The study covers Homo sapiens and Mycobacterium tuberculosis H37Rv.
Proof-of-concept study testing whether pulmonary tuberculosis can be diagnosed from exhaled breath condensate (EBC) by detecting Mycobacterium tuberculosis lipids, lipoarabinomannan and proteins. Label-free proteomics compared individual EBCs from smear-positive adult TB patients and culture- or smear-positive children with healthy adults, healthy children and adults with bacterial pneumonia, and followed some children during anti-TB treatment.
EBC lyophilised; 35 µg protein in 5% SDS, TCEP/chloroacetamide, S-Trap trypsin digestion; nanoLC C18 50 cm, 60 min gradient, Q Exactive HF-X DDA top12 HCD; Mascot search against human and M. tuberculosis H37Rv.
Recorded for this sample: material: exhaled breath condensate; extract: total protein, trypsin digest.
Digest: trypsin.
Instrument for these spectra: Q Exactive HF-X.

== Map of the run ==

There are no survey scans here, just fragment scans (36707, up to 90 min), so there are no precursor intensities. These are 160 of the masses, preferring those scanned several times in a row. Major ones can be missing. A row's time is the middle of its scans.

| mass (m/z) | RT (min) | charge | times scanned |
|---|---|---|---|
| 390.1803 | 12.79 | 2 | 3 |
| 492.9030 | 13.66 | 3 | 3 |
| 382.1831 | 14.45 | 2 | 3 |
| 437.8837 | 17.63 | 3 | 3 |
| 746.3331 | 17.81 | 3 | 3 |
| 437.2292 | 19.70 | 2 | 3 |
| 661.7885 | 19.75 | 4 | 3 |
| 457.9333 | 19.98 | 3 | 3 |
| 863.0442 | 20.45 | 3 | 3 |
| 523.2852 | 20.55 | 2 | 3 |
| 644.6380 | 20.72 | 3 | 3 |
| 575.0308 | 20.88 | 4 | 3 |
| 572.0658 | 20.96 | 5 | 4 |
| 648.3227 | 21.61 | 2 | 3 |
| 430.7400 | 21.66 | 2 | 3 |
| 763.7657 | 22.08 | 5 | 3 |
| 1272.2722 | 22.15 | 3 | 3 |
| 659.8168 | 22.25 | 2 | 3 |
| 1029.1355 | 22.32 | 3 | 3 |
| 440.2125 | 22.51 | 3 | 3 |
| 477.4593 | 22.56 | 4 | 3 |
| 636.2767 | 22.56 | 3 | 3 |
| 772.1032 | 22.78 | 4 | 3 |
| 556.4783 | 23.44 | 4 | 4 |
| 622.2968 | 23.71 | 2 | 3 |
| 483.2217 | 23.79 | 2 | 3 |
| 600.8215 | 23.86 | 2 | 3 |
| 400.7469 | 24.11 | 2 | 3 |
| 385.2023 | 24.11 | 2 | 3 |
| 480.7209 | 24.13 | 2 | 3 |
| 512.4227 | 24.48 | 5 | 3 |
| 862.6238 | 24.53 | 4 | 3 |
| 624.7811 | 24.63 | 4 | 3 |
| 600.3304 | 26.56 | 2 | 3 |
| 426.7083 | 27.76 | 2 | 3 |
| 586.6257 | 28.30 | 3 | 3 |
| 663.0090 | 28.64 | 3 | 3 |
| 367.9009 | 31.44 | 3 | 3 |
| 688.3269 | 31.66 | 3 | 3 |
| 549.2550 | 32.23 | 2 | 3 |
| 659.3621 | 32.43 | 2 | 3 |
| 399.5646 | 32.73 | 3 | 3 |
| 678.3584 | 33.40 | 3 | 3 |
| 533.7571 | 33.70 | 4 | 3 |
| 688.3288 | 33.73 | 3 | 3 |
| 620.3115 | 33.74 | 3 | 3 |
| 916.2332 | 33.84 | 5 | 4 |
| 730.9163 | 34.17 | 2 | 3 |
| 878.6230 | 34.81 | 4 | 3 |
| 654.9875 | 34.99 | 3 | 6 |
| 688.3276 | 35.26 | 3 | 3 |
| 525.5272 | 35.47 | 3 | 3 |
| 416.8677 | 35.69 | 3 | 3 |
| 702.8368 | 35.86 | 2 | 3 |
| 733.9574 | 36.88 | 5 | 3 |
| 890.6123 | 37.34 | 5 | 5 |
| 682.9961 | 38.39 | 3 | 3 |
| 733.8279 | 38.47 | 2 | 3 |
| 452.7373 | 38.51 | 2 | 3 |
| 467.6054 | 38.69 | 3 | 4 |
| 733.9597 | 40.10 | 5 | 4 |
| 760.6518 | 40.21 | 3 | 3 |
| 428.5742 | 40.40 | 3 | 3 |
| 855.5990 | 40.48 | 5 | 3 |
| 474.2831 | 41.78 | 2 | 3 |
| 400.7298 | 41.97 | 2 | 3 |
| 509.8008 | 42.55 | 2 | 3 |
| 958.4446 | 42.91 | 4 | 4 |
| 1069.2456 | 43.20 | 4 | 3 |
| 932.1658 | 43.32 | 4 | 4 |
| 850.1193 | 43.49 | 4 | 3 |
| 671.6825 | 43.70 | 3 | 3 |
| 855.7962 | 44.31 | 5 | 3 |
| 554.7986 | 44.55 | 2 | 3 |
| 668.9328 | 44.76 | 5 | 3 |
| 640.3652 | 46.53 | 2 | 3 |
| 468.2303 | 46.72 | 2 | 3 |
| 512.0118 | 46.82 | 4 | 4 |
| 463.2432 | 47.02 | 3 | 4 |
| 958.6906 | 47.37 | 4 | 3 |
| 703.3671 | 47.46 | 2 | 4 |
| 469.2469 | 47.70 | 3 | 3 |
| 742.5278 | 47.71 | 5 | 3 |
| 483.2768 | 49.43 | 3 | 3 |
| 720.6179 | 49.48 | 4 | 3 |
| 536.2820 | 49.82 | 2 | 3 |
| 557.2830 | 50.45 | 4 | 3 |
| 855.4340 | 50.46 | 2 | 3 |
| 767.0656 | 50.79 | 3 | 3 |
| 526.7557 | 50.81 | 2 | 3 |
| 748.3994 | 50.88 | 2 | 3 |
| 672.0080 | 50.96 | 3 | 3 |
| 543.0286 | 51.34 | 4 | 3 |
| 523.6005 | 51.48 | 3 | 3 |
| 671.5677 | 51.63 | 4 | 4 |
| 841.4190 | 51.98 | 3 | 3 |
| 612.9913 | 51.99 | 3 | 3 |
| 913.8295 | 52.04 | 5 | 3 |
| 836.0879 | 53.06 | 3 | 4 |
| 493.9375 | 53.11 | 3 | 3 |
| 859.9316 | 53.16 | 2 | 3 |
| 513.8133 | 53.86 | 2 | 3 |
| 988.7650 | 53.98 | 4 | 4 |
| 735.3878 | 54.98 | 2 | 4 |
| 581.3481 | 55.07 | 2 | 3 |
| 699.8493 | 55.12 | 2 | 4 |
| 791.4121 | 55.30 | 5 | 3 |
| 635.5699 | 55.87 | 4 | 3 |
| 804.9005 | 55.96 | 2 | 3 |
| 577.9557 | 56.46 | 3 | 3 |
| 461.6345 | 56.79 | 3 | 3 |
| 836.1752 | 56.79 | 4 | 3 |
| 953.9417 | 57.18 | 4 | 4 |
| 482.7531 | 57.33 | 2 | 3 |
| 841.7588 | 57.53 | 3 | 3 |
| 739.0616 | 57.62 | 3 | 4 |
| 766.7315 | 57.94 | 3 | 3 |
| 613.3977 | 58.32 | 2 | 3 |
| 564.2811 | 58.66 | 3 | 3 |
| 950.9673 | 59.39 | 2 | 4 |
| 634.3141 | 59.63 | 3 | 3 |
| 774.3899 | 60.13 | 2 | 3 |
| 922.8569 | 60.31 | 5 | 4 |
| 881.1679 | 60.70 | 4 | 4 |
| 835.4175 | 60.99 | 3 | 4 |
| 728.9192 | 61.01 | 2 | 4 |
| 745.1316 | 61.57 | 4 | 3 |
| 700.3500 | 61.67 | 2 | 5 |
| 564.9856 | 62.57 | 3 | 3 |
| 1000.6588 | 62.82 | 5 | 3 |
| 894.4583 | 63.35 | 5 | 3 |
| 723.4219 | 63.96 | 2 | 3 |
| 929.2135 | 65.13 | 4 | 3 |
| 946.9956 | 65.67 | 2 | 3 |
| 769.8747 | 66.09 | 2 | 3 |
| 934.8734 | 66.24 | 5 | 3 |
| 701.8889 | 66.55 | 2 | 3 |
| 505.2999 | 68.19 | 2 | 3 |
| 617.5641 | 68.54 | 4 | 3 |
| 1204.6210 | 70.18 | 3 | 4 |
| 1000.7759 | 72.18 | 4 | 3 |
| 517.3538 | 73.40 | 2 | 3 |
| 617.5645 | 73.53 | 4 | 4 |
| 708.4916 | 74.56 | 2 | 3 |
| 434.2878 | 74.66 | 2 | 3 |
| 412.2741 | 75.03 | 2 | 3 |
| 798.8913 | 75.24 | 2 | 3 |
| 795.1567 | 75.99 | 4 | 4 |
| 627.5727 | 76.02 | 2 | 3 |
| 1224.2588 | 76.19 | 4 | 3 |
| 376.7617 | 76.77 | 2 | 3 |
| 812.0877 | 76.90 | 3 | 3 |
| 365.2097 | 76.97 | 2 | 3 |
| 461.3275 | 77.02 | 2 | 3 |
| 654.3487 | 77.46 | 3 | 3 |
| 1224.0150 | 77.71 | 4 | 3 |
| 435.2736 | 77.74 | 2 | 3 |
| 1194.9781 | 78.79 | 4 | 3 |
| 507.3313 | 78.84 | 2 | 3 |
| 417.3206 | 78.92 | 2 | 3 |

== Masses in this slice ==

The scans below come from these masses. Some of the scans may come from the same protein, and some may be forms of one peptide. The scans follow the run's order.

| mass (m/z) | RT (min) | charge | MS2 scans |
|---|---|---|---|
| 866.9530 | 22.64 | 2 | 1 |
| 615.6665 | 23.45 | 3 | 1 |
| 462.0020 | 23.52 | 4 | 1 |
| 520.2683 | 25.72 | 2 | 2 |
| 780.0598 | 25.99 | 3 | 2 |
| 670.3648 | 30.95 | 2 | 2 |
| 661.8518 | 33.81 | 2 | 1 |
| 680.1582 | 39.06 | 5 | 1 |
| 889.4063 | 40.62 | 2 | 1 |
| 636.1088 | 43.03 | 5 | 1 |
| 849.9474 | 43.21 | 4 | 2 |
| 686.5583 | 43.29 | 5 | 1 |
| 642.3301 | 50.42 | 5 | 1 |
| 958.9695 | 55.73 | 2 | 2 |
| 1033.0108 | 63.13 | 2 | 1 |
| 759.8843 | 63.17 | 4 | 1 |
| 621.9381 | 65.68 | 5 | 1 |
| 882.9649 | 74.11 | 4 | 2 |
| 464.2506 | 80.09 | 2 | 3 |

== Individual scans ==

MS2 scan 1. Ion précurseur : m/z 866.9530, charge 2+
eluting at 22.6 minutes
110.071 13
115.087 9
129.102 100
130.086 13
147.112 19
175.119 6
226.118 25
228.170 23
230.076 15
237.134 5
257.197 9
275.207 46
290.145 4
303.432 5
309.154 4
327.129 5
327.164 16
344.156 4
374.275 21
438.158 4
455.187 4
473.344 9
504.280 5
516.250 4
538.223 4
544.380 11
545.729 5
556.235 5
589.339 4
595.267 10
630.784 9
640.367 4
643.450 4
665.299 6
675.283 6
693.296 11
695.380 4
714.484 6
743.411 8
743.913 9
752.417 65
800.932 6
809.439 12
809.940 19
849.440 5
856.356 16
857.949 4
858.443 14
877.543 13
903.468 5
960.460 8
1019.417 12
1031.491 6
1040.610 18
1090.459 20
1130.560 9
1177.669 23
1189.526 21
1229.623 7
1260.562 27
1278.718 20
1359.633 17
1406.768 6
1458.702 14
Match: DNPQTHYYAVAVVKK (99%)
Explained peaks:
110.071 13 immonium H
115.087 9 unknown
129.102 100 y1-H2O
130.086 13 y1-NH3
147.112 19 y1
175.119 6 unknown
226.118 25 internal-PQ
228.170 23 internal-VK
230.076 15 b2
237.134 5 unknown
257.197 9 y2-H2O
275.207 46 y2
290.145 4 unknown
303.432 5 unknown
309.154 4 internal-PQT-H2O
327.129 5 b3
327.164 16 internal-PQT
344.156 4 unknown
374.275 21 y3
438.158 4 b4-NH3
455.187 4 b4
473.344 9 y4
504.280 5 unknown
516.250 4 unknown
538.223 4 b5-H2O
544.380 11 y5
545.729 5 b9++
556.235 5 b5
589.339 4 y10++
595.267 10 b10++
630.784 9 b11++
640.367 4 unknown
643.450 4 y6
665.299 6 a6
675.283 6 b6-H2O
693.296 11 b6
695.380 4 y12-NH3++
714.484 6 y7
743.411 8 y13-H2O++
743.913 9 y13-H2O++ 13C
752.417 65 y13++
800.932 6 y14-NH3++
809.439 12 y14++
809.940 19 y14++ 13C
849.440 5 unknown
856.356 16 b7
857.949 4 precursor-H2O++
858.443 14 precursor-NH3++
877.543 13 y8
903.468 5 unknown
960.460 8 unknown
1019.417 12 b8
1031.491 6 unknown
1040.610 18 y9
1090.459 20 b9
1130.560 9 unknown
1177.669 23 y10
1189.526 21 b10
1229.623 7 unknown
1260.562 27 b11
1278.718 20 y11
1359.633 17 b12
1406.768 6 y12
1458.702 14 b13

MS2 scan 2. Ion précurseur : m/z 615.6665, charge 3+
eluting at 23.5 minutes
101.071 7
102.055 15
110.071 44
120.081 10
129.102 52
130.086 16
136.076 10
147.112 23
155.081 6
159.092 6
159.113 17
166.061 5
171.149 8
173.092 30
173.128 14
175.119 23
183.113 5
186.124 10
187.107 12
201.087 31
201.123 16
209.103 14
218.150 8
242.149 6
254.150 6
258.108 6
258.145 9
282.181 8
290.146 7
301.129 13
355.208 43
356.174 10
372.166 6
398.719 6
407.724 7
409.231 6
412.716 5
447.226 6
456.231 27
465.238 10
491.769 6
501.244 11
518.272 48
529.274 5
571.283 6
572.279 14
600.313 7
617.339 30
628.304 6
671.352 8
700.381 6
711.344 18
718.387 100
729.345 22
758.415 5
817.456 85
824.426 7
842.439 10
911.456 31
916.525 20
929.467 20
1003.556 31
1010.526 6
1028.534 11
Match: AEGKGQGTLSVVTVYHAK (99%)
Explained peaks:
101.071 7 immonium Q
102.055 15 immonium E
110.071 44 immonium H
120.081 10 unknown
129.102 52 y1-H2O
130.086 16 y1-NH3
136.076 10 immonium Y
147.112 23 y1
155.081 6 unknown
159.092 6 unknown
159.113 17 internal-SV-CO
166.061 5 unknown
171.149 8 unknown
173.092 30 a2
173.128 14 unknown
175.119 23 unknown
183.113 5 unknown
186.124 10 internal-GK
187.107 12 internal-SV
201.087 31 b2
201.123 16 y2-NH3
209.103 14 internal-HA
218.150 8 y2
242.149 6 unknown
254.150 6 unknown
258.108 6 b3
258.145 9 unknown
282.181 8 unknown
290.146 7 unknown
301.129 13 internal-YH
355.208 43 y3
356.174 10 b8-H2O++
372.166 6 internal-YHA
398.719 6 unknown
407.724 7 unknown
409.231 6 y7++
412.716 5 b9-H2O++
447.226 6 unknown
456.231 27 b10-H2O++
465.238 10 b10++
491.769 6 unknown
501.244 11 y4-NH3
518.272 48 y4
529.274 5 unknown
571.283 6 b6
572.279 14 unknown
600.313 7 y5-NH3
617.339 30 y5
628.304 6 b7
671.352 8 unknown
700.381 6 y6-H2O
711.344 18 b8-H2O
718.387 100 y6
729.345 22 b8
758.415 5 unknown
817.456 85 y7
824.426 7 b9-H2O
842.439 10 b9
911.456 31 b10-H2O
916.525 20 y8
929.467 20 b10
1003.556 31 y9
1010.526 6 b11-H2O
1028.534 11 b11

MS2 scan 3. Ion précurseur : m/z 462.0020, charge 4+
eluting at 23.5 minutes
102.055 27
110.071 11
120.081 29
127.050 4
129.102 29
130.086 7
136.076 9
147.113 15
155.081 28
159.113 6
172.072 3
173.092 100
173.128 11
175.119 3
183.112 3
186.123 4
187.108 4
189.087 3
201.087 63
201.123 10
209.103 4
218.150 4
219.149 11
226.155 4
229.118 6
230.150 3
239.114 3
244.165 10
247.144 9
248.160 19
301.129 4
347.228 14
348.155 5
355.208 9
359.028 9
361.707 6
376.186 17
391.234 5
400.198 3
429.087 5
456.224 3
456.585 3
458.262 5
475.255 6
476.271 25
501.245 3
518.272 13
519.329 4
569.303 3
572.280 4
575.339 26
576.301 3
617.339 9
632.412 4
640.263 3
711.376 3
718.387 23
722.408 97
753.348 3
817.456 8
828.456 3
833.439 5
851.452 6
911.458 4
The same neutral mass as scan 2, at another charge and at about the same time. Shared peaks include that scan's b2, y1, y2, y3, y4, y5, y6 and y7.
Match: AEGKGQGTLSVVTVYHAK (90%)
Explained peaks:
102.055 27 immonium E
110.071 11 immonium H
120.081 29 unknown
127.050 4 unknown
129.102 29 y1-H2O
130.086 7 y1-NH3
136.076 9 immonium Y
147.113 15 y1
155.081 28 unknown
159.113 6 unknown
172.072 3 unknown
173.092 100 a2
173.128 11 unknown
175.119 3 unknown
183.112 3 unknown
186.123 4 unknown
187.108 4 unknown
189.087 3 unknown
201.087 63 b2
201.123 10 y2-NH3
209.103 4 unknown
218.150 4 y2
219.149 11 unknown
226.155 4 unknown
229.118 6 unknown
230.150 3 unknown
239.114 3 unknown
244.165 10 unknown
247.144 9 unknown
248.160 19 unknown
301.129 4 unknown
347.228 14 unknown
348.155 5 unknown
355.208 9 y3
359.028 9 unknown
361.707 6 unknown
376.186 17 unknown
391.234 5 unknown
400.198 3 internal-VYH
429.087 5 unknown
456.224 3 unknown
456.585 3 unknown
458.262 5 unknown
475.255 6 unknown
476.271 25 unknown
501.245 3 y4-NH3
518.272 13 y4
519.329 4 unknown
569.303 3 unknown
572.280 4 unknown
575.339 26 unknown
576.301 3 unknown
617.339 9 y5
632.412 4 unknown
640.263 3 unknown
711.376 3 unknown
718.387 23 y6
722.408 97 unknown
753.348 3 unknown
817.456 8 y7
828.456 3 unknown
833.439 5 unknown
851.452 6 unknown
911.458 4 b10-H2O

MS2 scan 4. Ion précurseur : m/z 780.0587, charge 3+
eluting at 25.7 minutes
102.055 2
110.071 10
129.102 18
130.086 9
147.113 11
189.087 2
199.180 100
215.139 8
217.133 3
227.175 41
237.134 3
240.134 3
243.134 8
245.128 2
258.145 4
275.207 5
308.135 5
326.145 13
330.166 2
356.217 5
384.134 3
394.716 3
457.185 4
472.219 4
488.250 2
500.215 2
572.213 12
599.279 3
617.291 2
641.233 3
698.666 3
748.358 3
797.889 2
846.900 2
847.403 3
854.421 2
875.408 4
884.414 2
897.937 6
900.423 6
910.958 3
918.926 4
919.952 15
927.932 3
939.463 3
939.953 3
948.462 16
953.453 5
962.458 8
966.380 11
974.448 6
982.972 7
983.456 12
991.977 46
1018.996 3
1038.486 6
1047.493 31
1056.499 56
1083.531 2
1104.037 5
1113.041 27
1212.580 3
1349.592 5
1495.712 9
Match: ILESGPFVSCVKKTSHM[Oxidation]DCIK (85%); or ILESGPFVSCVKKTSH[Oxidation]MDCIK (5%)
The site of the modification is ambiguous.
Explained peaks under the best match:
102.055 2 immonium E
110.071 10 immonium H
129.102 18 y1-H2O
130.086 9 y1-NH3
147.113 11 y1
189.087 2 internal-TS
199.180 100 a2
215.139 8 internal-LE-CO
217.133 3 internal-PF-CO
227.175 41 b2
237.134 3 unknown
240.134 3 unknown
243.134 8 internal-LE
245.128 2 internal-PF
258.145 4 unknown
275.207 5 unknown
308.135 5 internal-TSH-H2O
326.145 13 internal-TSH
330.166 2 internal-LES
356.217 5 b3
384.134 3 unknown
394.716 3 unknown
457.185 4 unknown
472.219 4 unknown
488.250 2 unknown
500.215 2 unknown
572.213 12 unknown
599.279 3 unknown
617.291 2 unknown
641.233 3 unknown
698.666 3 unknown
748.358 3 y13++
797.889 2 y14++
846.900 2 unknown
847.403 3 unknown
854.421 2 unknown
875.408 4 unknown
884.414 2 unknown
897.937 6 unknown
900.423 6 unknown
910.958 3 unknown
918.926 4 unknown
919.952 15 y16++
927.932 3 unknown
939.463 3 y17-H2O++
939.953 3 y17-NH3++
948.462 16 y17++
953.453 5 unknown
962.458 8 unknown
966.380 11 unknown
974.448 6 unknown
982.972 7 y18-H2O++
983.456 12 y18-NH3++
991.977 46 y18++
1018.996 3 unknown
1038.486 6 unknown
1047.493 31 y19-H2O++
1056.499 56 y19++
1083.531 2 unknown
1104.037 5 y20-H2O++
1113.041 27 y20++
1212.580 3 unknown
1349.592 5 unknown
1495.712 9 y13

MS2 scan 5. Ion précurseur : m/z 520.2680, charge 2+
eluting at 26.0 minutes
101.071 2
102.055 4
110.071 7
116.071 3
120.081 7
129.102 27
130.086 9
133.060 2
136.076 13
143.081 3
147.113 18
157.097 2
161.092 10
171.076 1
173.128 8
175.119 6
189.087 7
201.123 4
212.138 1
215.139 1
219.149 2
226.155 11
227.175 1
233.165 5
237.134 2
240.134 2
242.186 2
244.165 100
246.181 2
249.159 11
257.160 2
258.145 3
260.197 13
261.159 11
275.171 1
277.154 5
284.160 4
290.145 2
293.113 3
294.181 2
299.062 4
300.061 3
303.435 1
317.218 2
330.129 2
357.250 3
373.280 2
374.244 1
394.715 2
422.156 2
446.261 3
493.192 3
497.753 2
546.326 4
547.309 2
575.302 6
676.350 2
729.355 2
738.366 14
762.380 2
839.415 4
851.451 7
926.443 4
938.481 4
Match: TSLYEEAVK (99%)
Explained peaks:
101.071 2 unknown
102.055 4 immonium E
110.071 7 unknown
116.071 3 unknown
120.081 7 unknown
129.102 27 y1-H2O
130.086 9 y1-NH3
133.060 2 unknown
136.076 13 immonium Y
143.081 3 unknown
147.113 18 y1
157.097 2 unknown
161.092 10 a2
171.076 1 b2-H2O
173.128 8 unknown
175.119 6 unknown
189.087 7 b2
201.123 4 unknown
212.138 1 unknown
215.139 1 unknown
219.149 2 unknown
226.155 11 unknown
227.175 1 unknown
233.165 5 unknown
237.134 2 unknown
240.134 2 unknown
242.186 2 unknown
244.165 100 unknown
246.181 2 y2
249.159 11 unknown
257.160 2 unknown
258.145 3 unknown
260.197 13 unknown
261.159 11 unknown
275.171 1 unknown
277.154 5 unknown
284.160 4 b3-H2O
290.145 2 unknown
293.113 3 unknown
294.181 2 unknown
299.062 4 unknown
300.061 3 unknown
303.435 1 unknown
317.218 2 y3
330.129 2 internal-EEA
357.250 3 unknown
373.280 2 unknown
374.244 1 unknown
394.715 2 unknown
422.156 2 internal-YEE
446.261 3 y4
493.192 3 internal-YEEA
497.753 2 unknown
546.326 4 unknown
547.309 2 unknown
575.302 6 y5
676.350 2 unknown
729.355 2 unknown
738.366 14 y6
762.380 2 unknown
839.415 4 unknown
851.451 7 y7
926.443 4 unknown
938.481 4 y8

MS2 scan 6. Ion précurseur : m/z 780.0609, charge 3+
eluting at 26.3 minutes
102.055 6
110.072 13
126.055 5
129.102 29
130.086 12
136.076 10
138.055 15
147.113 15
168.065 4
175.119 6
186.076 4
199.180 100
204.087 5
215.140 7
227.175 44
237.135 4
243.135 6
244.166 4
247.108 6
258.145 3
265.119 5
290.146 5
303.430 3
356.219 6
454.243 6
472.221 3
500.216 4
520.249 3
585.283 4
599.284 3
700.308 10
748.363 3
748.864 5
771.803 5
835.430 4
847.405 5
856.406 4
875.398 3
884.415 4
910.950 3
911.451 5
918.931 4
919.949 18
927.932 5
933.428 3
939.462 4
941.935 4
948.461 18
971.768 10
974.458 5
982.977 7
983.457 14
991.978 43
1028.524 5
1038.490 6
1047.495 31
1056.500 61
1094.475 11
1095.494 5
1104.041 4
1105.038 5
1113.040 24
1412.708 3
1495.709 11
The same precursor as scan 4. Recurring here: scan 4's y1, y13, y13++, y16++, y17++, y18++, y19++ and y20++.
Match: ILESGPFVSCVKKTSHM[Oxidation]DCIK (85%); or ILESGPFVSCVKKTSH[Oxidation]MDCIK (5%)
The site of the modification is ambiguous.
Explained peaks under the best match:
102.055 6 immonium E
110.072 13 immonium H
126.055 5 unknown
129.102 29 y1-H2O
130.086 12 y1-NH3
136.076 10 unknown
138.055 15 unknown
147.113 15 y1
168.065 4 unknown
175.119 6 unknown
186.076 4 unknown
199.180 100 a2
204.087 5 unknown
215.140 7 internal-LE-CO
227.175 44 b2
237.135 4 unknown
243.135 6 internal-LE
244.166 4 unknown
247.108 6 unknown
258.145 3 unknown
265.119 5 unknown
290.146 5 unknown
303.430 3 unknown
356.219 6 b3
454.243 6 internal-KTSH
472.221 3 unknown
500.216 4 unknown
520.249 3 unknown
585.283 4 unknown
599.284 3 unknown
700.308 10 unknown
748.363 3 y13++
748.864 5 y13++ 13C
771.803 5 unknown
835.430 4 unknown
847.405 5 unknown
856.406 4 unknown
875.398 3 unknown
884.415 4 unknown
910.950 3 y16-H2O++
911.451 5 y16-H2O++ 13C
918.931 4 unknown
919.949 18 y16++
927.932 5 unknown
933.428 3 unknown
939.462 4 y17-H2O++
941.935 4 unknown
948.461 18 y17++
971.768 10 unknown
974.458 5 unknown
982.977 7 y18-H2O++
983.457 14 y18-NH3++
991.978 43 y18++
1028.524 5 unknown
1038.490 6 unknown
1047.495 31 y19-H2O++
1056.500 61 y19++
1094.475 11 unknown
1095.494 5 unknown
1104.041 4 y20-H2O++
1105.038 5 unknown
1113.040 24 y20++
1412.708 3 unknown
1495.709 11 y13

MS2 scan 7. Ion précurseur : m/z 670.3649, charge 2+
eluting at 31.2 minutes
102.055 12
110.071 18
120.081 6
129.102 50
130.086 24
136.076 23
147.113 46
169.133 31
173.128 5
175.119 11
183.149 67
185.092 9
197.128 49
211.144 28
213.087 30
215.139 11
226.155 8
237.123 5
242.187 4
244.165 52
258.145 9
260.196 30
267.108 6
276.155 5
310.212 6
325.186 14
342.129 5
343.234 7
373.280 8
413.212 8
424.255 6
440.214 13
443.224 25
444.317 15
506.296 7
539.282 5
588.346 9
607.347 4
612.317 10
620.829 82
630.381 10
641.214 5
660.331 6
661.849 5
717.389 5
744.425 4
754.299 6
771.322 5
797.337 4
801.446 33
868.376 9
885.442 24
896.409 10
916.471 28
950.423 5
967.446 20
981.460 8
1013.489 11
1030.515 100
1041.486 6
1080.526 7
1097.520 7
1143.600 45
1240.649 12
Match: VPINDGNGEAILK (99%)
Explained peaks:
102.055 12 immonium E
110.071 18 unknown
120.081 6 unknown
129.102 50 y1-H2O
130.086 24 y1-NH3
136.076 23 unknown
147.113 46 y1
169.133 31 a2
173.128 5 unknown
175.119 11 unknown
183.149 67 internal-PI-CO
185.092 9 unknown
197.128 49 b2
211.144 28 internal-PI
213.087 30 unknown
215.139 11 unknown
226.155 8 unknown
237.123 5 unknown
242.187 4 y2-H2O
244.165 52 unknown
258.145 9 unknown
260.196 30 y2
267.108 6 unknown
276.155 5 unknown
310.212 6 b3
325.186 14 internal-PIN
342.129 5 unknown
343.234 7 unknown
373.280 8 y3
413.212 8 unknown
424.255 6 b4
440.214 13 internal-PIND
443.224 25 unknown
444.317 15 y4
506.296 7 unknown
539.282 5 b5
588.346 9 unknown
607.347 4 unknown
612.317 10 y12-NH3++
620.829 82 y12++
630.381 10 y6
641.214 5 unknown
660.331 6 unknown
661.849 5 precursor-NH3++
717.389 5 unknown
744.425 4 y7
754.299 6 unknown
771.322 5 unknown
797.337 4 unknown
801.446 33 y8
868.376 9 unknown
885.442 24 unknown
896.409 10 b9
916.471 28 y9
950.423 5 b10-NH3
967.446 20 b10
981.460 8 unknown
1013.489 11 y10-NH3
1030.515 100 y10
1041.486 6 unknown
1080.526 7 b11
1097.520 7 unknown
1143.600 45 y11
1240.649 12 y12

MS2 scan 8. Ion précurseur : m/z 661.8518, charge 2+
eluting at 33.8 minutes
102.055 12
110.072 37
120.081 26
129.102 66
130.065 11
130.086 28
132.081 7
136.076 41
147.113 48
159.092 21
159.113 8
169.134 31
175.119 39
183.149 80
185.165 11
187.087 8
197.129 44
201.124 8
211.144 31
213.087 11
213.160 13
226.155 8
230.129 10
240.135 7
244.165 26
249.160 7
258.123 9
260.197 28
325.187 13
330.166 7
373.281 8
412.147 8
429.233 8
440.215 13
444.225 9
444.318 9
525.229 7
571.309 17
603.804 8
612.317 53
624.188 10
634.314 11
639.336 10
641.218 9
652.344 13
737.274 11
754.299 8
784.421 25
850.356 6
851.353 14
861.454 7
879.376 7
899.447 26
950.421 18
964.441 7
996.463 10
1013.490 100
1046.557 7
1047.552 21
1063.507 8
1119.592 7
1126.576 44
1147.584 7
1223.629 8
Compared with scan 7, this peptide measures about 17.03 Da lighter. Shared peaks include that scan's b2, y1, y2, y3 and y4. Moved by the same mass: scan 7's b10 to 950.421, b11 to 1063.507, y8 to 784.421, y9 to 899.447, y10 to 1013.490.
Match: VPINDGN[Ammonia-loss]GEAILK (70%)
Explained peaks:
102.055 12 immonium E
110.072 37 unknown
120.081 26 unknown
129.102 66 y1-H2O
130.065 11 unknown
130.086 28 y1-NH3
132.081 7 unknown
136.076 41 unknown
147.113 48 y1
159.092 21 unknown
159.113 8 unknown
169.134 31 a2
175.119 39 unknown
183.149 80 internal-PI-CO
185.165 11 unknown
187.087 8 unknown
197.129 44 b2
201.124 8 unknown
211.144 31 internal-PI
213.087 11 unknown
213.160 13 unknown
226.155 8 unknown
230.129 10 unknown
240.135 7 unknown
244.165 26 unknown
249.160 7 unknown
258.123 9 unknown
260.197 28 y2
325.187 13 internal-PIN
330.166 7 unknown
373.281 8 y3
412.147 8 unknown
429.233 8 unknown
440.215 13 internal-PIND
444.225 9 unknown
444.318 9 y4
525.229 7 unknown
571.309 17 unknown
603.804 8 y12-NH3++
612.317 53 y12++
624.188 10 unknown
634.314 11 unknown
639.336 10 unknown
641.218 9 unknown
652.344 13 unknown
737.274 11 unknown
754.299 8 unknown
784.421 25 y8
850.356 6 unknown
851.353 14 unknown
861.454 7 unknown
879.376 7 unknown
899.447 26 y9
950.421 18 b10
964.441 7 unknown
996.463 10 y10-NH3
1013.490 100 y10
1046.557 7 unknown
1047.552 21 unknown
1063.507 8 b11
1119.592 7 unknown
1126.576 44 y11
1147.584 7 unknown
1223.629 8 y12

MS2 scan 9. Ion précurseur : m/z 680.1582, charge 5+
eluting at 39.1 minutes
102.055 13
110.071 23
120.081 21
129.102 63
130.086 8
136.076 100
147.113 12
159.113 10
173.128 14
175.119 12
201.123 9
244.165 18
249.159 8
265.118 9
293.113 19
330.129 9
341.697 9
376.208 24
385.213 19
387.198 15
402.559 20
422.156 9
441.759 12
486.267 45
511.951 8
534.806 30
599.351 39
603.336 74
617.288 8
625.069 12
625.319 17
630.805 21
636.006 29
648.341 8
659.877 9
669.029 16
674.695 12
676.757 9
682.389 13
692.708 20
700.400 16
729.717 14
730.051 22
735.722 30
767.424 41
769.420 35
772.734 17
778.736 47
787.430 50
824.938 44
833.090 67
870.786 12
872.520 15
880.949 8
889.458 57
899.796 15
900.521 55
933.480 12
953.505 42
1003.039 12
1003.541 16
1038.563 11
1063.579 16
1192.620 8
Match: RTEVLTSLYEEAVKEDNTIHWTRPQKPR (99%)
Explained peaks:
102.055 13 immonium E
110.071 23 immonium H
120.081 21 unknown
129.102 63 unknown
130.086 8 unknown
136.076 100 immonium Y
147.113 12 unknown
159.113 10 unknown
173.128 14 internal-SL-CO
175.119 12 y1
201.123 9 internal-SL
244.165 18 unknown
249.159 8 unknown
265.118 9 internal-YE-CO
293.113 19 internal-YE
330.129 9 internal-EEA
341.697 9 b6-H2O++
376.208 24 unknown
385.213 19 b7-H2O++
387.198 15 b3
402.559 20 y9+++
422.156 9 internal-YEE
441.759 12 unknown
486.267 45 b4
511.951 8 y12+++
534.806 30 y8++
599.351 39 b5
603.336 74 y9++
617.288 8 unknown
625.069 12 unknown
625.319 17 unknown
630.805 21 unknown
636.006 29 y15+++
648.341 8 unknown
659.877 9 y10++
669.029 16 y16+++
674.695 12 unknown
676.757 9 precursor-NH3^5
682.389 13 b6-H2O
692.708 20 y17+++
700.400 16 b6
729.717 14 unknown
730.051 22 unknown
735.722 30 y18+++
767.424 41 y12++
769.420 35 b7-H2O
772.734 17 unknown
778.736 47 y19+++
787.430 50 b7
824.938 44 y13++
833.090 67 y20+++
870.786 12 y21+++
872.520 15 a8
880.949 8 y14-NH3++
889.458 57 y14++
899.796 15 y22+++
900.521 55 b8
933.480 12 y23+++
953.505 42 y15++
1003.039 12 y16++
1003.541 16 y16++ 13C
1038.563 11 y17++
1063.579 16 b9
1192.620 8 b10

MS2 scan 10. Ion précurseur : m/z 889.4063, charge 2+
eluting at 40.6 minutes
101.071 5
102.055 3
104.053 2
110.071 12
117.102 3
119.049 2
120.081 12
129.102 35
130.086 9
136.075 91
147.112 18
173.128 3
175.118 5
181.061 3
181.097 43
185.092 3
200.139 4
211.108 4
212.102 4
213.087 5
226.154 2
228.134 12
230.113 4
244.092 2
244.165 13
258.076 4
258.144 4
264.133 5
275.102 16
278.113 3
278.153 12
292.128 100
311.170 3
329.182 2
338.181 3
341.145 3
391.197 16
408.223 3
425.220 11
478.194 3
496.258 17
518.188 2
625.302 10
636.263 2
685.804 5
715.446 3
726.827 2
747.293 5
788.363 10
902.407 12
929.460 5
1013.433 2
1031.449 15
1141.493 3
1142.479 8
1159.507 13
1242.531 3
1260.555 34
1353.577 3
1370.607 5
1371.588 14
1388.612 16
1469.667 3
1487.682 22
Match: unknown

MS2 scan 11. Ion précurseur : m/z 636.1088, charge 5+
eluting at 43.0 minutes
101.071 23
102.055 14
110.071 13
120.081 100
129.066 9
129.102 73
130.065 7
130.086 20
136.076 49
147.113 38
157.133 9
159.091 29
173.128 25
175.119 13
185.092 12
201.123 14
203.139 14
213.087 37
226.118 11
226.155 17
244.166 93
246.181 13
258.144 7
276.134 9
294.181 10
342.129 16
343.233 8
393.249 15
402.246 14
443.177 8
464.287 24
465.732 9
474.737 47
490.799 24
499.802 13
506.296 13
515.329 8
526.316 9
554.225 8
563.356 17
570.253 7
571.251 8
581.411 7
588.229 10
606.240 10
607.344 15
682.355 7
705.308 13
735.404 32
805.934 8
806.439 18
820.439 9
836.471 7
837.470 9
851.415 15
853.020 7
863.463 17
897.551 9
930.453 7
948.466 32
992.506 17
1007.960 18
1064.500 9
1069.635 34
Match: no confident match

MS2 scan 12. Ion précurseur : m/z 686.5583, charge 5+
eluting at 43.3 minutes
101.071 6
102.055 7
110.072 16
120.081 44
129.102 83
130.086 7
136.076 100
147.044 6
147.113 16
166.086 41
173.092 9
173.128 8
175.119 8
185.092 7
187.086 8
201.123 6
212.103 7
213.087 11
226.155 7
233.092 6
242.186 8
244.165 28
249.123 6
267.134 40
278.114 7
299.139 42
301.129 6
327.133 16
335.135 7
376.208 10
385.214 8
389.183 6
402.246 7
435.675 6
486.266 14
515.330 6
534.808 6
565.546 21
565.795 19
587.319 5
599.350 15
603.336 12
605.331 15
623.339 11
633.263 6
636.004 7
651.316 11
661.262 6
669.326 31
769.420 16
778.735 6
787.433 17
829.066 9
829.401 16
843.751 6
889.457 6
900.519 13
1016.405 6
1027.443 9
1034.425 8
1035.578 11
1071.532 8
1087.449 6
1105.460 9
Match: unknown

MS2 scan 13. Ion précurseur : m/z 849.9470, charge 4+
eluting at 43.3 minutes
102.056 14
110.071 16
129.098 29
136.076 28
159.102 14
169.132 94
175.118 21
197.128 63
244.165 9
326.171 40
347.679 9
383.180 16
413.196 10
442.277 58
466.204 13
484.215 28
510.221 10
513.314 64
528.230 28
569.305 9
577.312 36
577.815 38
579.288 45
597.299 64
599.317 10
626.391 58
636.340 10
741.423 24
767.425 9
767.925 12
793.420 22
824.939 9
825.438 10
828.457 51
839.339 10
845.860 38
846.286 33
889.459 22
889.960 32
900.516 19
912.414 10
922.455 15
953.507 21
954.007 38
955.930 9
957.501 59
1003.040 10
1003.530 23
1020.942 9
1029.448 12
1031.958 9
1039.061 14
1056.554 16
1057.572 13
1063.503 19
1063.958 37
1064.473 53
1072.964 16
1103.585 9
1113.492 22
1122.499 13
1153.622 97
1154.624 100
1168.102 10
Same neutral mass as scan 9, at another charge, but 4 min later. Recurring here: scan 9's b8, y1, y12++, y13++, y14++, y15++ and y16++.
Match: RTEVLTSLYEEAVKEDNTIHWTRPQKPR (90%)
Explained peaks:
102.056 14 immonium E
110.071 16 immonium H
129.098 29 unknown
136.076 28 immonium Y
159.102 14 unknown
169.132 94 unknown
175.118 21 y1
197.128 63 unknown
244.165 9 unknown
326.171 40 unknown
347.679 9 unknown
383.180 16 unknown
413.196 10 unknown
442.277 58 unknown
466.204 13 unknown
484.215 28 unknown
510.221 10 unknown
513.314 64 unknown
528.230 28 unknown
569.305 9 unknown
577.312 36 unknown
577.815 38 unknown
579.288 45 unknown
597.299 64 unknown
599.317 10 unknown
626.391 58 unknown
636.340 10 unknown
741.423 24 unknown
767.425 9 y12++
767.925 12 y12++ 13C
793.420 22 unknown
824.939 9 y13++
825.438 10 y13++ 13C
828.457 51 unknown
839.339 10 unknown
845.860 38 unknown
846.286 33 unknown
889.459 22 y14++
889.960 32 y14++ 13C
900.516 19 b8
912.414 10 unknown
922.455 15 unknown
953.507 21 y15++
954.007 38 y15++ 13C
955.930 9 unknown
957.501 59 unknown
1003.040 10 y16++
1003.530 23 unknown
1020.942 9 unknown
1029.448 12 unknown
1031.958 9 unknown
1039.061 14 unknown
1056.554 16 unknown
1057.572 13 unknown
1063.503 19 unknown
1063.958 37 unknown
1064.473 53 unknown
1072.964 16 unknown
1103.585 9 unknown
1113.492 22 unknown
1122.499 13 unknown
1153.622 97 unknown
1154.624 100 unknown
1168.102 10 unknown
Looks chimeric with: SGTHTLPVEQGDMQGHFSM[Oxidation]SVPVESDIAPVAR (4+, m/z 849.66): y4 442.277, b5 484.215, y5 513.314, b6 597.299, y7 741.423, b8 793.420, y8 828.457, y9 957.501, y11 1153.622

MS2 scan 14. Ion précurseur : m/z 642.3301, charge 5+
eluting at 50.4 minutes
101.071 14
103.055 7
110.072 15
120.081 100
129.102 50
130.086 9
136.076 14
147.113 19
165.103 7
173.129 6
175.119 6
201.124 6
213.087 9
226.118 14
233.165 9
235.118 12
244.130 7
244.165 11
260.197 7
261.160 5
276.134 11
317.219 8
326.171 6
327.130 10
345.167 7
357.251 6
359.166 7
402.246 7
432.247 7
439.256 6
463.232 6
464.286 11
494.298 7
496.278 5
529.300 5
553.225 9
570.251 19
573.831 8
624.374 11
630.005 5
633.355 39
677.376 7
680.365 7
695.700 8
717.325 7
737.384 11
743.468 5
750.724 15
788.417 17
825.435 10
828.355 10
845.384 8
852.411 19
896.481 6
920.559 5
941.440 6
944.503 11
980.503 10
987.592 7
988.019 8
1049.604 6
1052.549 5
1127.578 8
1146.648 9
Match: DKPDNFQLFQSPHGKDLLFKDSADGFLK (99%)
Explained peaks:
101.071 14 immonium Q
103.055 7 unknown
110.072 15 immonium H
120.081 100 immonium F
129.102 50 y1-H2O
130.086 9 y1-NH3
136.076 14 unknown
147.113 19 y1
165.103 7 unknown
173.129 6 unknown
175.119 6 unknown
201.124 6 unknown
213.087 9 internal-PD
226.118 14 b2-H2O
233.165 9 internal-LF-CO
235.118 12 internal-PH
244.130 7 b2
244.165 11 unknown
260.197 7 y2
261.160 5 internal-LF
276.134 11 internal-FQ
317.219 8 unknown
326.171 6 unknown
327.130 10 internal-PDN
345.167 7 unknown
357.251 6 unknown
359.166 7 b6++
402.246 7 unknown
432.247 7 unknown
439.256 6 unknown
463.232 6 unknown
464.286 11 y4
494.298 7 unknown
496.278 5 unknown
529.300 5 unknown
553.225 9 b5-NH3
570.251 19 b5
573.831 8 unknown
624.374 11 unknown
630.005 5 y17+++
633.355 39 unknown
677.376 7 y12++
680.365 7 unknown
695.700 8 unknown
717.325 7 b6
737.384 11 y7
743.468 5 unknown
750.724 15 y20+++
788.417 17 y21+++
825.435 10 unknown
828.355 10 b7-NH3
845.384 8 b7
852.411 19 y8
896.481 6 unknown
920.559 5 unknown
941.440 6 b8-NH3
944.503 11 y17++
980.503 10 y9
987.592 7 unknown
988.019 8 y18++
1049.604 6 unknown
1052.549 5 unknown
1127.578 8 y10
1146.648 9 unknown

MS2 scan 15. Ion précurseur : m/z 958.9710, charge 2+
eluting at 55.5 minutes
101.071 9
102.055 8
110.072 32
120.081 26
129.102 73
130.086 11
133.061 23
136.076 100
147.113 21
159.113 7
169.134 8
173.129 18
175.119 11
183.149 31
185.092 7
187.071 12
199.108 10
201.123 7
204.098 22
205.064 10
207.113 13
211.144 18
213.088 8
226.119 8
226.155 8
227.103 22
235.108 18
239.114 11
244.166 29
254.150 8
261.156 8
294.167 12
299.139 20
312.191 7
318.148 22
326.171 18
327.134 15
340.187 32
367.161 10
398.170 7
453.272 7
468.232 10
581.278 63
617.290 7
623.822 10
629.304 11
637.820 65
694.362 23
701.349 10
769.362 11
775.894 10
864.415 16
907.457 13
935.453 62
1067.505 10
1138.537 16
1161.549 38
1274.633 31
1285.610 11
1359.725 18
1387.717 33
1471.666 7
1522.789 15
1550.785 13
Match: no confident match

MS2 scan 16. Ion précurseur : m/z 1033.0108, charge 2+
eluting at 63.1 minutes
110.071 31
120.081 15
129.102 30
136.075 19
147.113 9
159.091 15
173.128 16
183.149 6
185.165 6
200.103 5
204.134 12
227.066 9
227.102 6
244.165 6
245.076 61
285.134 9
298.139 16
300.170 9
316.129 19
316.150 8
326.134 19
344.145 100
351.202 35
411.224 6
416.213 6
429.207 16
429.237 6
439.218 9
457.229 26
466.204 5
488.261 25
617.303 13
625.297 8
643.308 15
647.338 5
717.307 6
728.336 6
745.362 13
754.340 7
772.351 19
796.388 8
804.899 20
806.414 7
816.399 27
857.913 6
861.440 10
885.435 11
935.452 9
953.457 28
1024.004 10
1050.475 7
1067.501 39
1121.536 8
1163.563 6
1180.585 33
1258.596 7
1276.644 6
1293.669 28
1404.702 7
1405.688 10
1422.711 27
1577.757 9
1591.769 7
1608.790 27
Match: EDVIWELLNHAQEHFGK (99%)
Explained peaks:
110.071 31 immonium H
120.081 15 immonium F
129.102 30 y1-H2O
136.075 19 unknown
147.113 9 y1
159.091 15 immonium W
173.128 16 unknown
183.149 6 unknown
185.165 6 unknown
200.103 5 internal-AQ
204.134 12 y2
227.066 9 b2-H2O
227.102 6 unknown
244.165 6 unknown
245.076 61 b2
285.134 9 internal-HF
298.139 16 unknown
300.170 9 internal-IW
316.129 19 internal-WE
316.150 8 a3
326.134 19 b3-H2O
344.145 100 b3
351.202 35 y3
411.224 6 unknown
416.213 6 unknown
429.207 16 unknown
429.237 6 a4
439.218 9 b4-H2O
457.229 26 b4
466.204 5 internal-HAQE
488.261 25 y4
617.303 13 y5
625.297 8 b5-H2O
643.308 15 b5
647.338 5 y11++
717.307 6 unknown
728.336 6 y6-NH3
745.362 13 y6
754.340 7 b6-H2O
772.351 19 b6
796.388 8 y13-NH3++
804.899 20 y13++
806.414 7 unknown
816.399 27 y7
857.913 6 b14++
861.440 10 y14++
885.435 11 b7
935.452 9 y8-H2O
953.457 28 y8
1024.004 10 precursor-H2O++
1050.475 7 y9-NH3
1067.501 39 y9
1121.536 8 unknown
1163.563 6 y10-NH3
1180.585 33 y10
1258.596 7 unknown
1276.644 6 y11-NH3
1293.669 28 y11
1404.702 7 y12-H2O
1405.688 10 y12-NH3
1422.711 27 y12
1577.757 9 b13
1591.769 7 y13-NH3
1608.790 27 y13

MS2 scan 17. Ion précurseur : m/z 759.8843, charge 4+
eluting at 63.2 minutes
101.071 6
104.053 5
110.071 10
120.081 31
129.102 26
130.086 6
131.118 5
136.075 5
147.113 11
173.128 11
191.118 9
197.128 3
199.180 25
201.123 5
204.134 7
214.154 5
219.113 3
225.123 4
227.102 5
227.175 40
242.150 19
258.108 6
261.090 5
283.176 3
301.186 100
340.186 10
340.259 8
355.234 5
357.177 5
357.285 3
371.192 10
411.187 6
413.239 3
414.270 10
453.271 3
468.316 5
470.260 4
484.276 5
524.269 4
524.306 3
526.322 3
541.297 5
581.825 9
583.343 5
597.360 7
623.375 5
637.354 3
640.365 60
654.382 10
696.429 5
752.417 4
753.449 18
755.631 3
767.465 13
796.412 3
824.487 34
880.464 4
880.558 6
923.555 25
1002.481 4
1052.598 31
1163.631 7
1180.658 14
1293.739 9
Match: QLMEVFKFDTISEKTSDQIHFFFAK (60%)
Explained peaks:
101.071 6 a1
104.053 5 immonium M
110.071 10 immonium H
120.081 31 immonium F
129.102 26 y1-H2O
130.086 6 y1-NH3
131.118 5 unknown
136.075 5 unknown
147.113 11 y1
173.128 11 unknown
191.118 9 unknown
197.128 3 unknown
199.180 25 unknown
201.123 5 y2-NH3
204.134 7 unknown
214.154 5 a2
219.113 3 unknown
225.123 4 b2-NH3
227.102 5 unknown
227.175 40 unknown
242.150 19 b2
258.108 6 unknown
261.090 5 unknown
283.176 3 unknown
301.186 100 unknown
340.186 10 unknown
340.259 8 unknown
355.234 5 unknown
357.177 5 unknown
357.285 3 unknown
371.192 10 unknown
411.187 6 unknown
413.239 3 unknown
414.270 10 unknown
453.271 3 unknown
468.316 5 unknown
470.260 4 unknown
484.276 5 unknown
524.269 4 unknown
524.306 3 unknown
526.322 3 unknown
541.297 5 unknown
581.825 9 unknown
583.343 5 unknown
597.360 7 unknown
623.375 5 unknown
637.354 3 unknown
640.365 60 unknown
654.382 10 unknown
696.429 5 unknown
752.417 4 unknown
753.449 18 unknown
755.631 3 precursor-NH3++++
767.465 13 unknown
796.412 3 y6
824.487 34 unknown
880.464 4 unknown
880.558 6 unknown
923.555 25 unknown
1002.481 4 unknown
1052.598 31 unknown
1163.631 7 unknown
1180.658 14 unknown
1293.739 9 unknown

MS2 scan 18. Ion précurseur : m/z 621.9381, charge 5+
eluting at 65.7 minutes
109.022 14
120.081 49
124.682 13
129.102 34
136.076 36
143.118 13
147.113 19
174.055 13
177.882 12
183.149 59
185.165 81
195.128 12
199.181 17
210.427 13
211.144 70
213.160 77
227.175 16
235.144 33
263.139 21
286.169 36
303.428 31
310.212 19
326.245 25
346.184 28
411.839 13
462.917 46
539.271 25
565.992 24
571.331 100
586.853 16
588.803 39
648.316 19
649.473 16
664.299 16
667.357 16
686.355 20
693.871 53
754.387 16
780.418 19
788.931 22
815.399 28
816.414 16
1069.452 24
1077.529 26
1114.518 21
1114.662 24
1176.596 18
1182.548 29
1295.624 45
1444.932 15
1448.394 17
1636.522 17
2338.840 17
Match: IVLLDESFHPLNELVPLVYVEDPKGNR (90%)
Explained peaks:
109.022 14 unknown
120.081 49 immonium F
124.682 13 unknown
129.102 34 unknown
136.076 36 immonium Y
143.118 13 unknown
147.113 19 unknown
174.055 13 unknown
177.882 12 unknown
183.149 59 internal-PL-CO
185.165 81 a2
195.128 12 unknown
199.181 17 internal-LL-CO
210.427 13 unknown
211.144 70 internal-PL
213.160 77 b2
227.175 16 internal-LL
235.144 33 internal-VY-CO
263.139 21 internal-VY
286.169 36 y5++
303.428 31 unknown
310.212 19 internal-LVP
326.245 25 b3
346.184 28 y3
411.839 13 unknown
462.917 46 y12+++
539.271 25 y9++
565.992 24 unknown
571.331 100 y5
586.853 16 unknown
588.803 39 y10++
648.316 19 unknown
649.473 16 unknown
664.299 16 unknown
667.357 16 unknown
686.355 20 y6
693.871 53 y12++
754.387 16 b13++
780.418 19 unknown
788.931 22 unknown
815.399 28 y7
816.414 16 unknown
1069.452 24 unknown
1077.529 26 y9
1114.518 21 unknown
1114.662 24 unknown
1176.596 18 y10
1182.548 29 unknown
1295.624 45 unknown
1444.932 15 unknown
1448.394 17 unknown
1636.522 17 unknown
2338.840 17 unknown

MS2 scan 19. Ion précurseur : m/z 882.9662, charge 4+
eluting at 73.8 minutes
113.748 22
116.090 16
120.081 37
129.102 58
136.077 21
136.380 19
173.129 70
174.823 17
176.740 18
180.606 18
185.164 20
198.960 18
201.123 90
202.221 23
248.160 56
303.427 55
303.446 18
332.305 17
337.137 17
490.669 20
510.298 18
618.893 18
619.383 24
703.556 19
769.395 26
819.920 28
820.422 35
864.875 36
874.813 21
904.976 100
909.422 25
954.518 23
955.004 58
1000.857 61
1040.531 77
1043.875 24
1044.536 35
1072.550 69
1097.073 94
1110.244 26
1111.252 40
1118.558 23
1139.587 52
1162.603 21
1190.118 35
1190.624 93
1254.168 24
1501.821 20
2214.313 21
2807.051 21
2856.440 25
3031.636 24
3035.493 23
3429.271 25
Match: LSISETYDLKSVLGDVGITEVFSDRADLSGITK (90%)
Explained peaks:
113.748 22 unknown
116.090 16 unknown
120.081 37 immonium F
129.102 58 y1-H2O
136.077 21 immonium Y
136.380 19 unknown
173.129 70 a2
174.823 17 unknown
176.740 18 unknown
180.606 18 unknown
185.164 20 unknown
198.960 18 unknown
201.123 90 b2
202.221 23 unknown
248.160 56 y2
303.427 55 unknown
303.446 18 unknown
332.305 17 unknown
337.137 17 unknown
490.669 20 unknown
510.298 18 unknown
618.893 18 unknown
619.383 24 unknown
703.556 19 unknown
769.395 26 y14++
819.920 28 y15++
820.422 35 y15++ 13C
864.875 36 unknown
874.813 21 unknown
904.976 100 y17++
909.422 25 b8
954.518 23 unknown
955.004 58 unknown
1000.857 61 unknown
1040.531 77 y20++
1043.875 24 unknown
1044.536 35 unknown
1072.550 69 y30+++
1097.073 94 y21++
1110.244 26 y31+++
1111.252 40 unknown
1118.558 23 unknown
1139.587 52 unknown
1162.603 21 y11
1190.118 35 y23++
1190.624 93 y23++ 13C
1254.168 24 y24++
1501.821 20 unknown
2214.313 21 unknown
2807.051 21 unknown
2856.440 25 unknown
3031.636 24 unknown
3035.493 23 unknown
3429.271 25 unknown

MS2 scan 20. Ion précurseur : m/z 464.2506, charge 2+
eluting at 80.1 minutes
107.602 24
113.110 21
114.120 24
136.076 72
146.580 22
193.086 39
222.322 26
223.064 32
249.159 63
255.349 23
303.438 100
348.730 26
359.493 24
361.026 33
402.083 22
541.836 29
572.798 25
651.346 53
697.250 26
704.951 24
Match: no confident match

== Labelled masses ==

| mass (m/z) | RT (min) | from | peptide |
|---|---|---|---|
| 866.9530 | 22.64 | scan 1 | DNPQTHYYAVAVVKK |
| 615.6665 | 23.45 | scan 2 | AEGKGQGTLSVVTVYHAK |
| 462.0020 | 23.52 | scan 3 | AEGKGQGTLSVVTVYHAK |
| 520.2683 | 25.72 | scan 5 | TSLYEEAVK |
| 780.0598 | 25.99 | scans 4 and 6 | ILESGPFVSCVKKTSHM[Oxidation]DCIK (site uncertain) |
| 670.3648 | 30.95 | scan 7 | VPINDGNGEAILK |
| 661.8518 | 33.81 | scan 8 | VPINDGN[Ammonia-loss]GEAILK (uncertain) |
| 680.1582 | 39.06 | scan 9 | RTEVLTSLYEEAVKEDNTIHWTRPQKPR |
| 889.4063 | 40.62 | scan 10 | unknown |
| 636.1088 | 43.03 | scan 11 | unknown |
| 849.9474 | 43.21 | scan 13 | RTEVLTSLYEEAVKEDNTIHWTRPQKPR |
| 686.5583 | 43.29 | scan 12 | unknown |
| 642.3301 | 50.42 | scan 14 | DKPDNFQLFQSPHGKDLLFKDSADGFLK |
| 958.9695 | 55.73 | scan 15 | unknown |
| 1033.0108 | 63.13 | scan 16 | EDVIWELLNHAQEHFGK |
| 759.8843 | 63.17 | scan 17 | QLMEVFKFDTISEKTSDQIHFFFAK (uncertain) |
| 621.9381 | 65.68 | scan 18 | IVLLDESFHPLNELVPLVYVEDPKGNR |
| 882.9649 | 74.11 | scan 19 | LSISETYDLKSVLGDVGITEVFSDRADLSGITK |
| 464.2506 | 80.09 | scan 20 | unknown |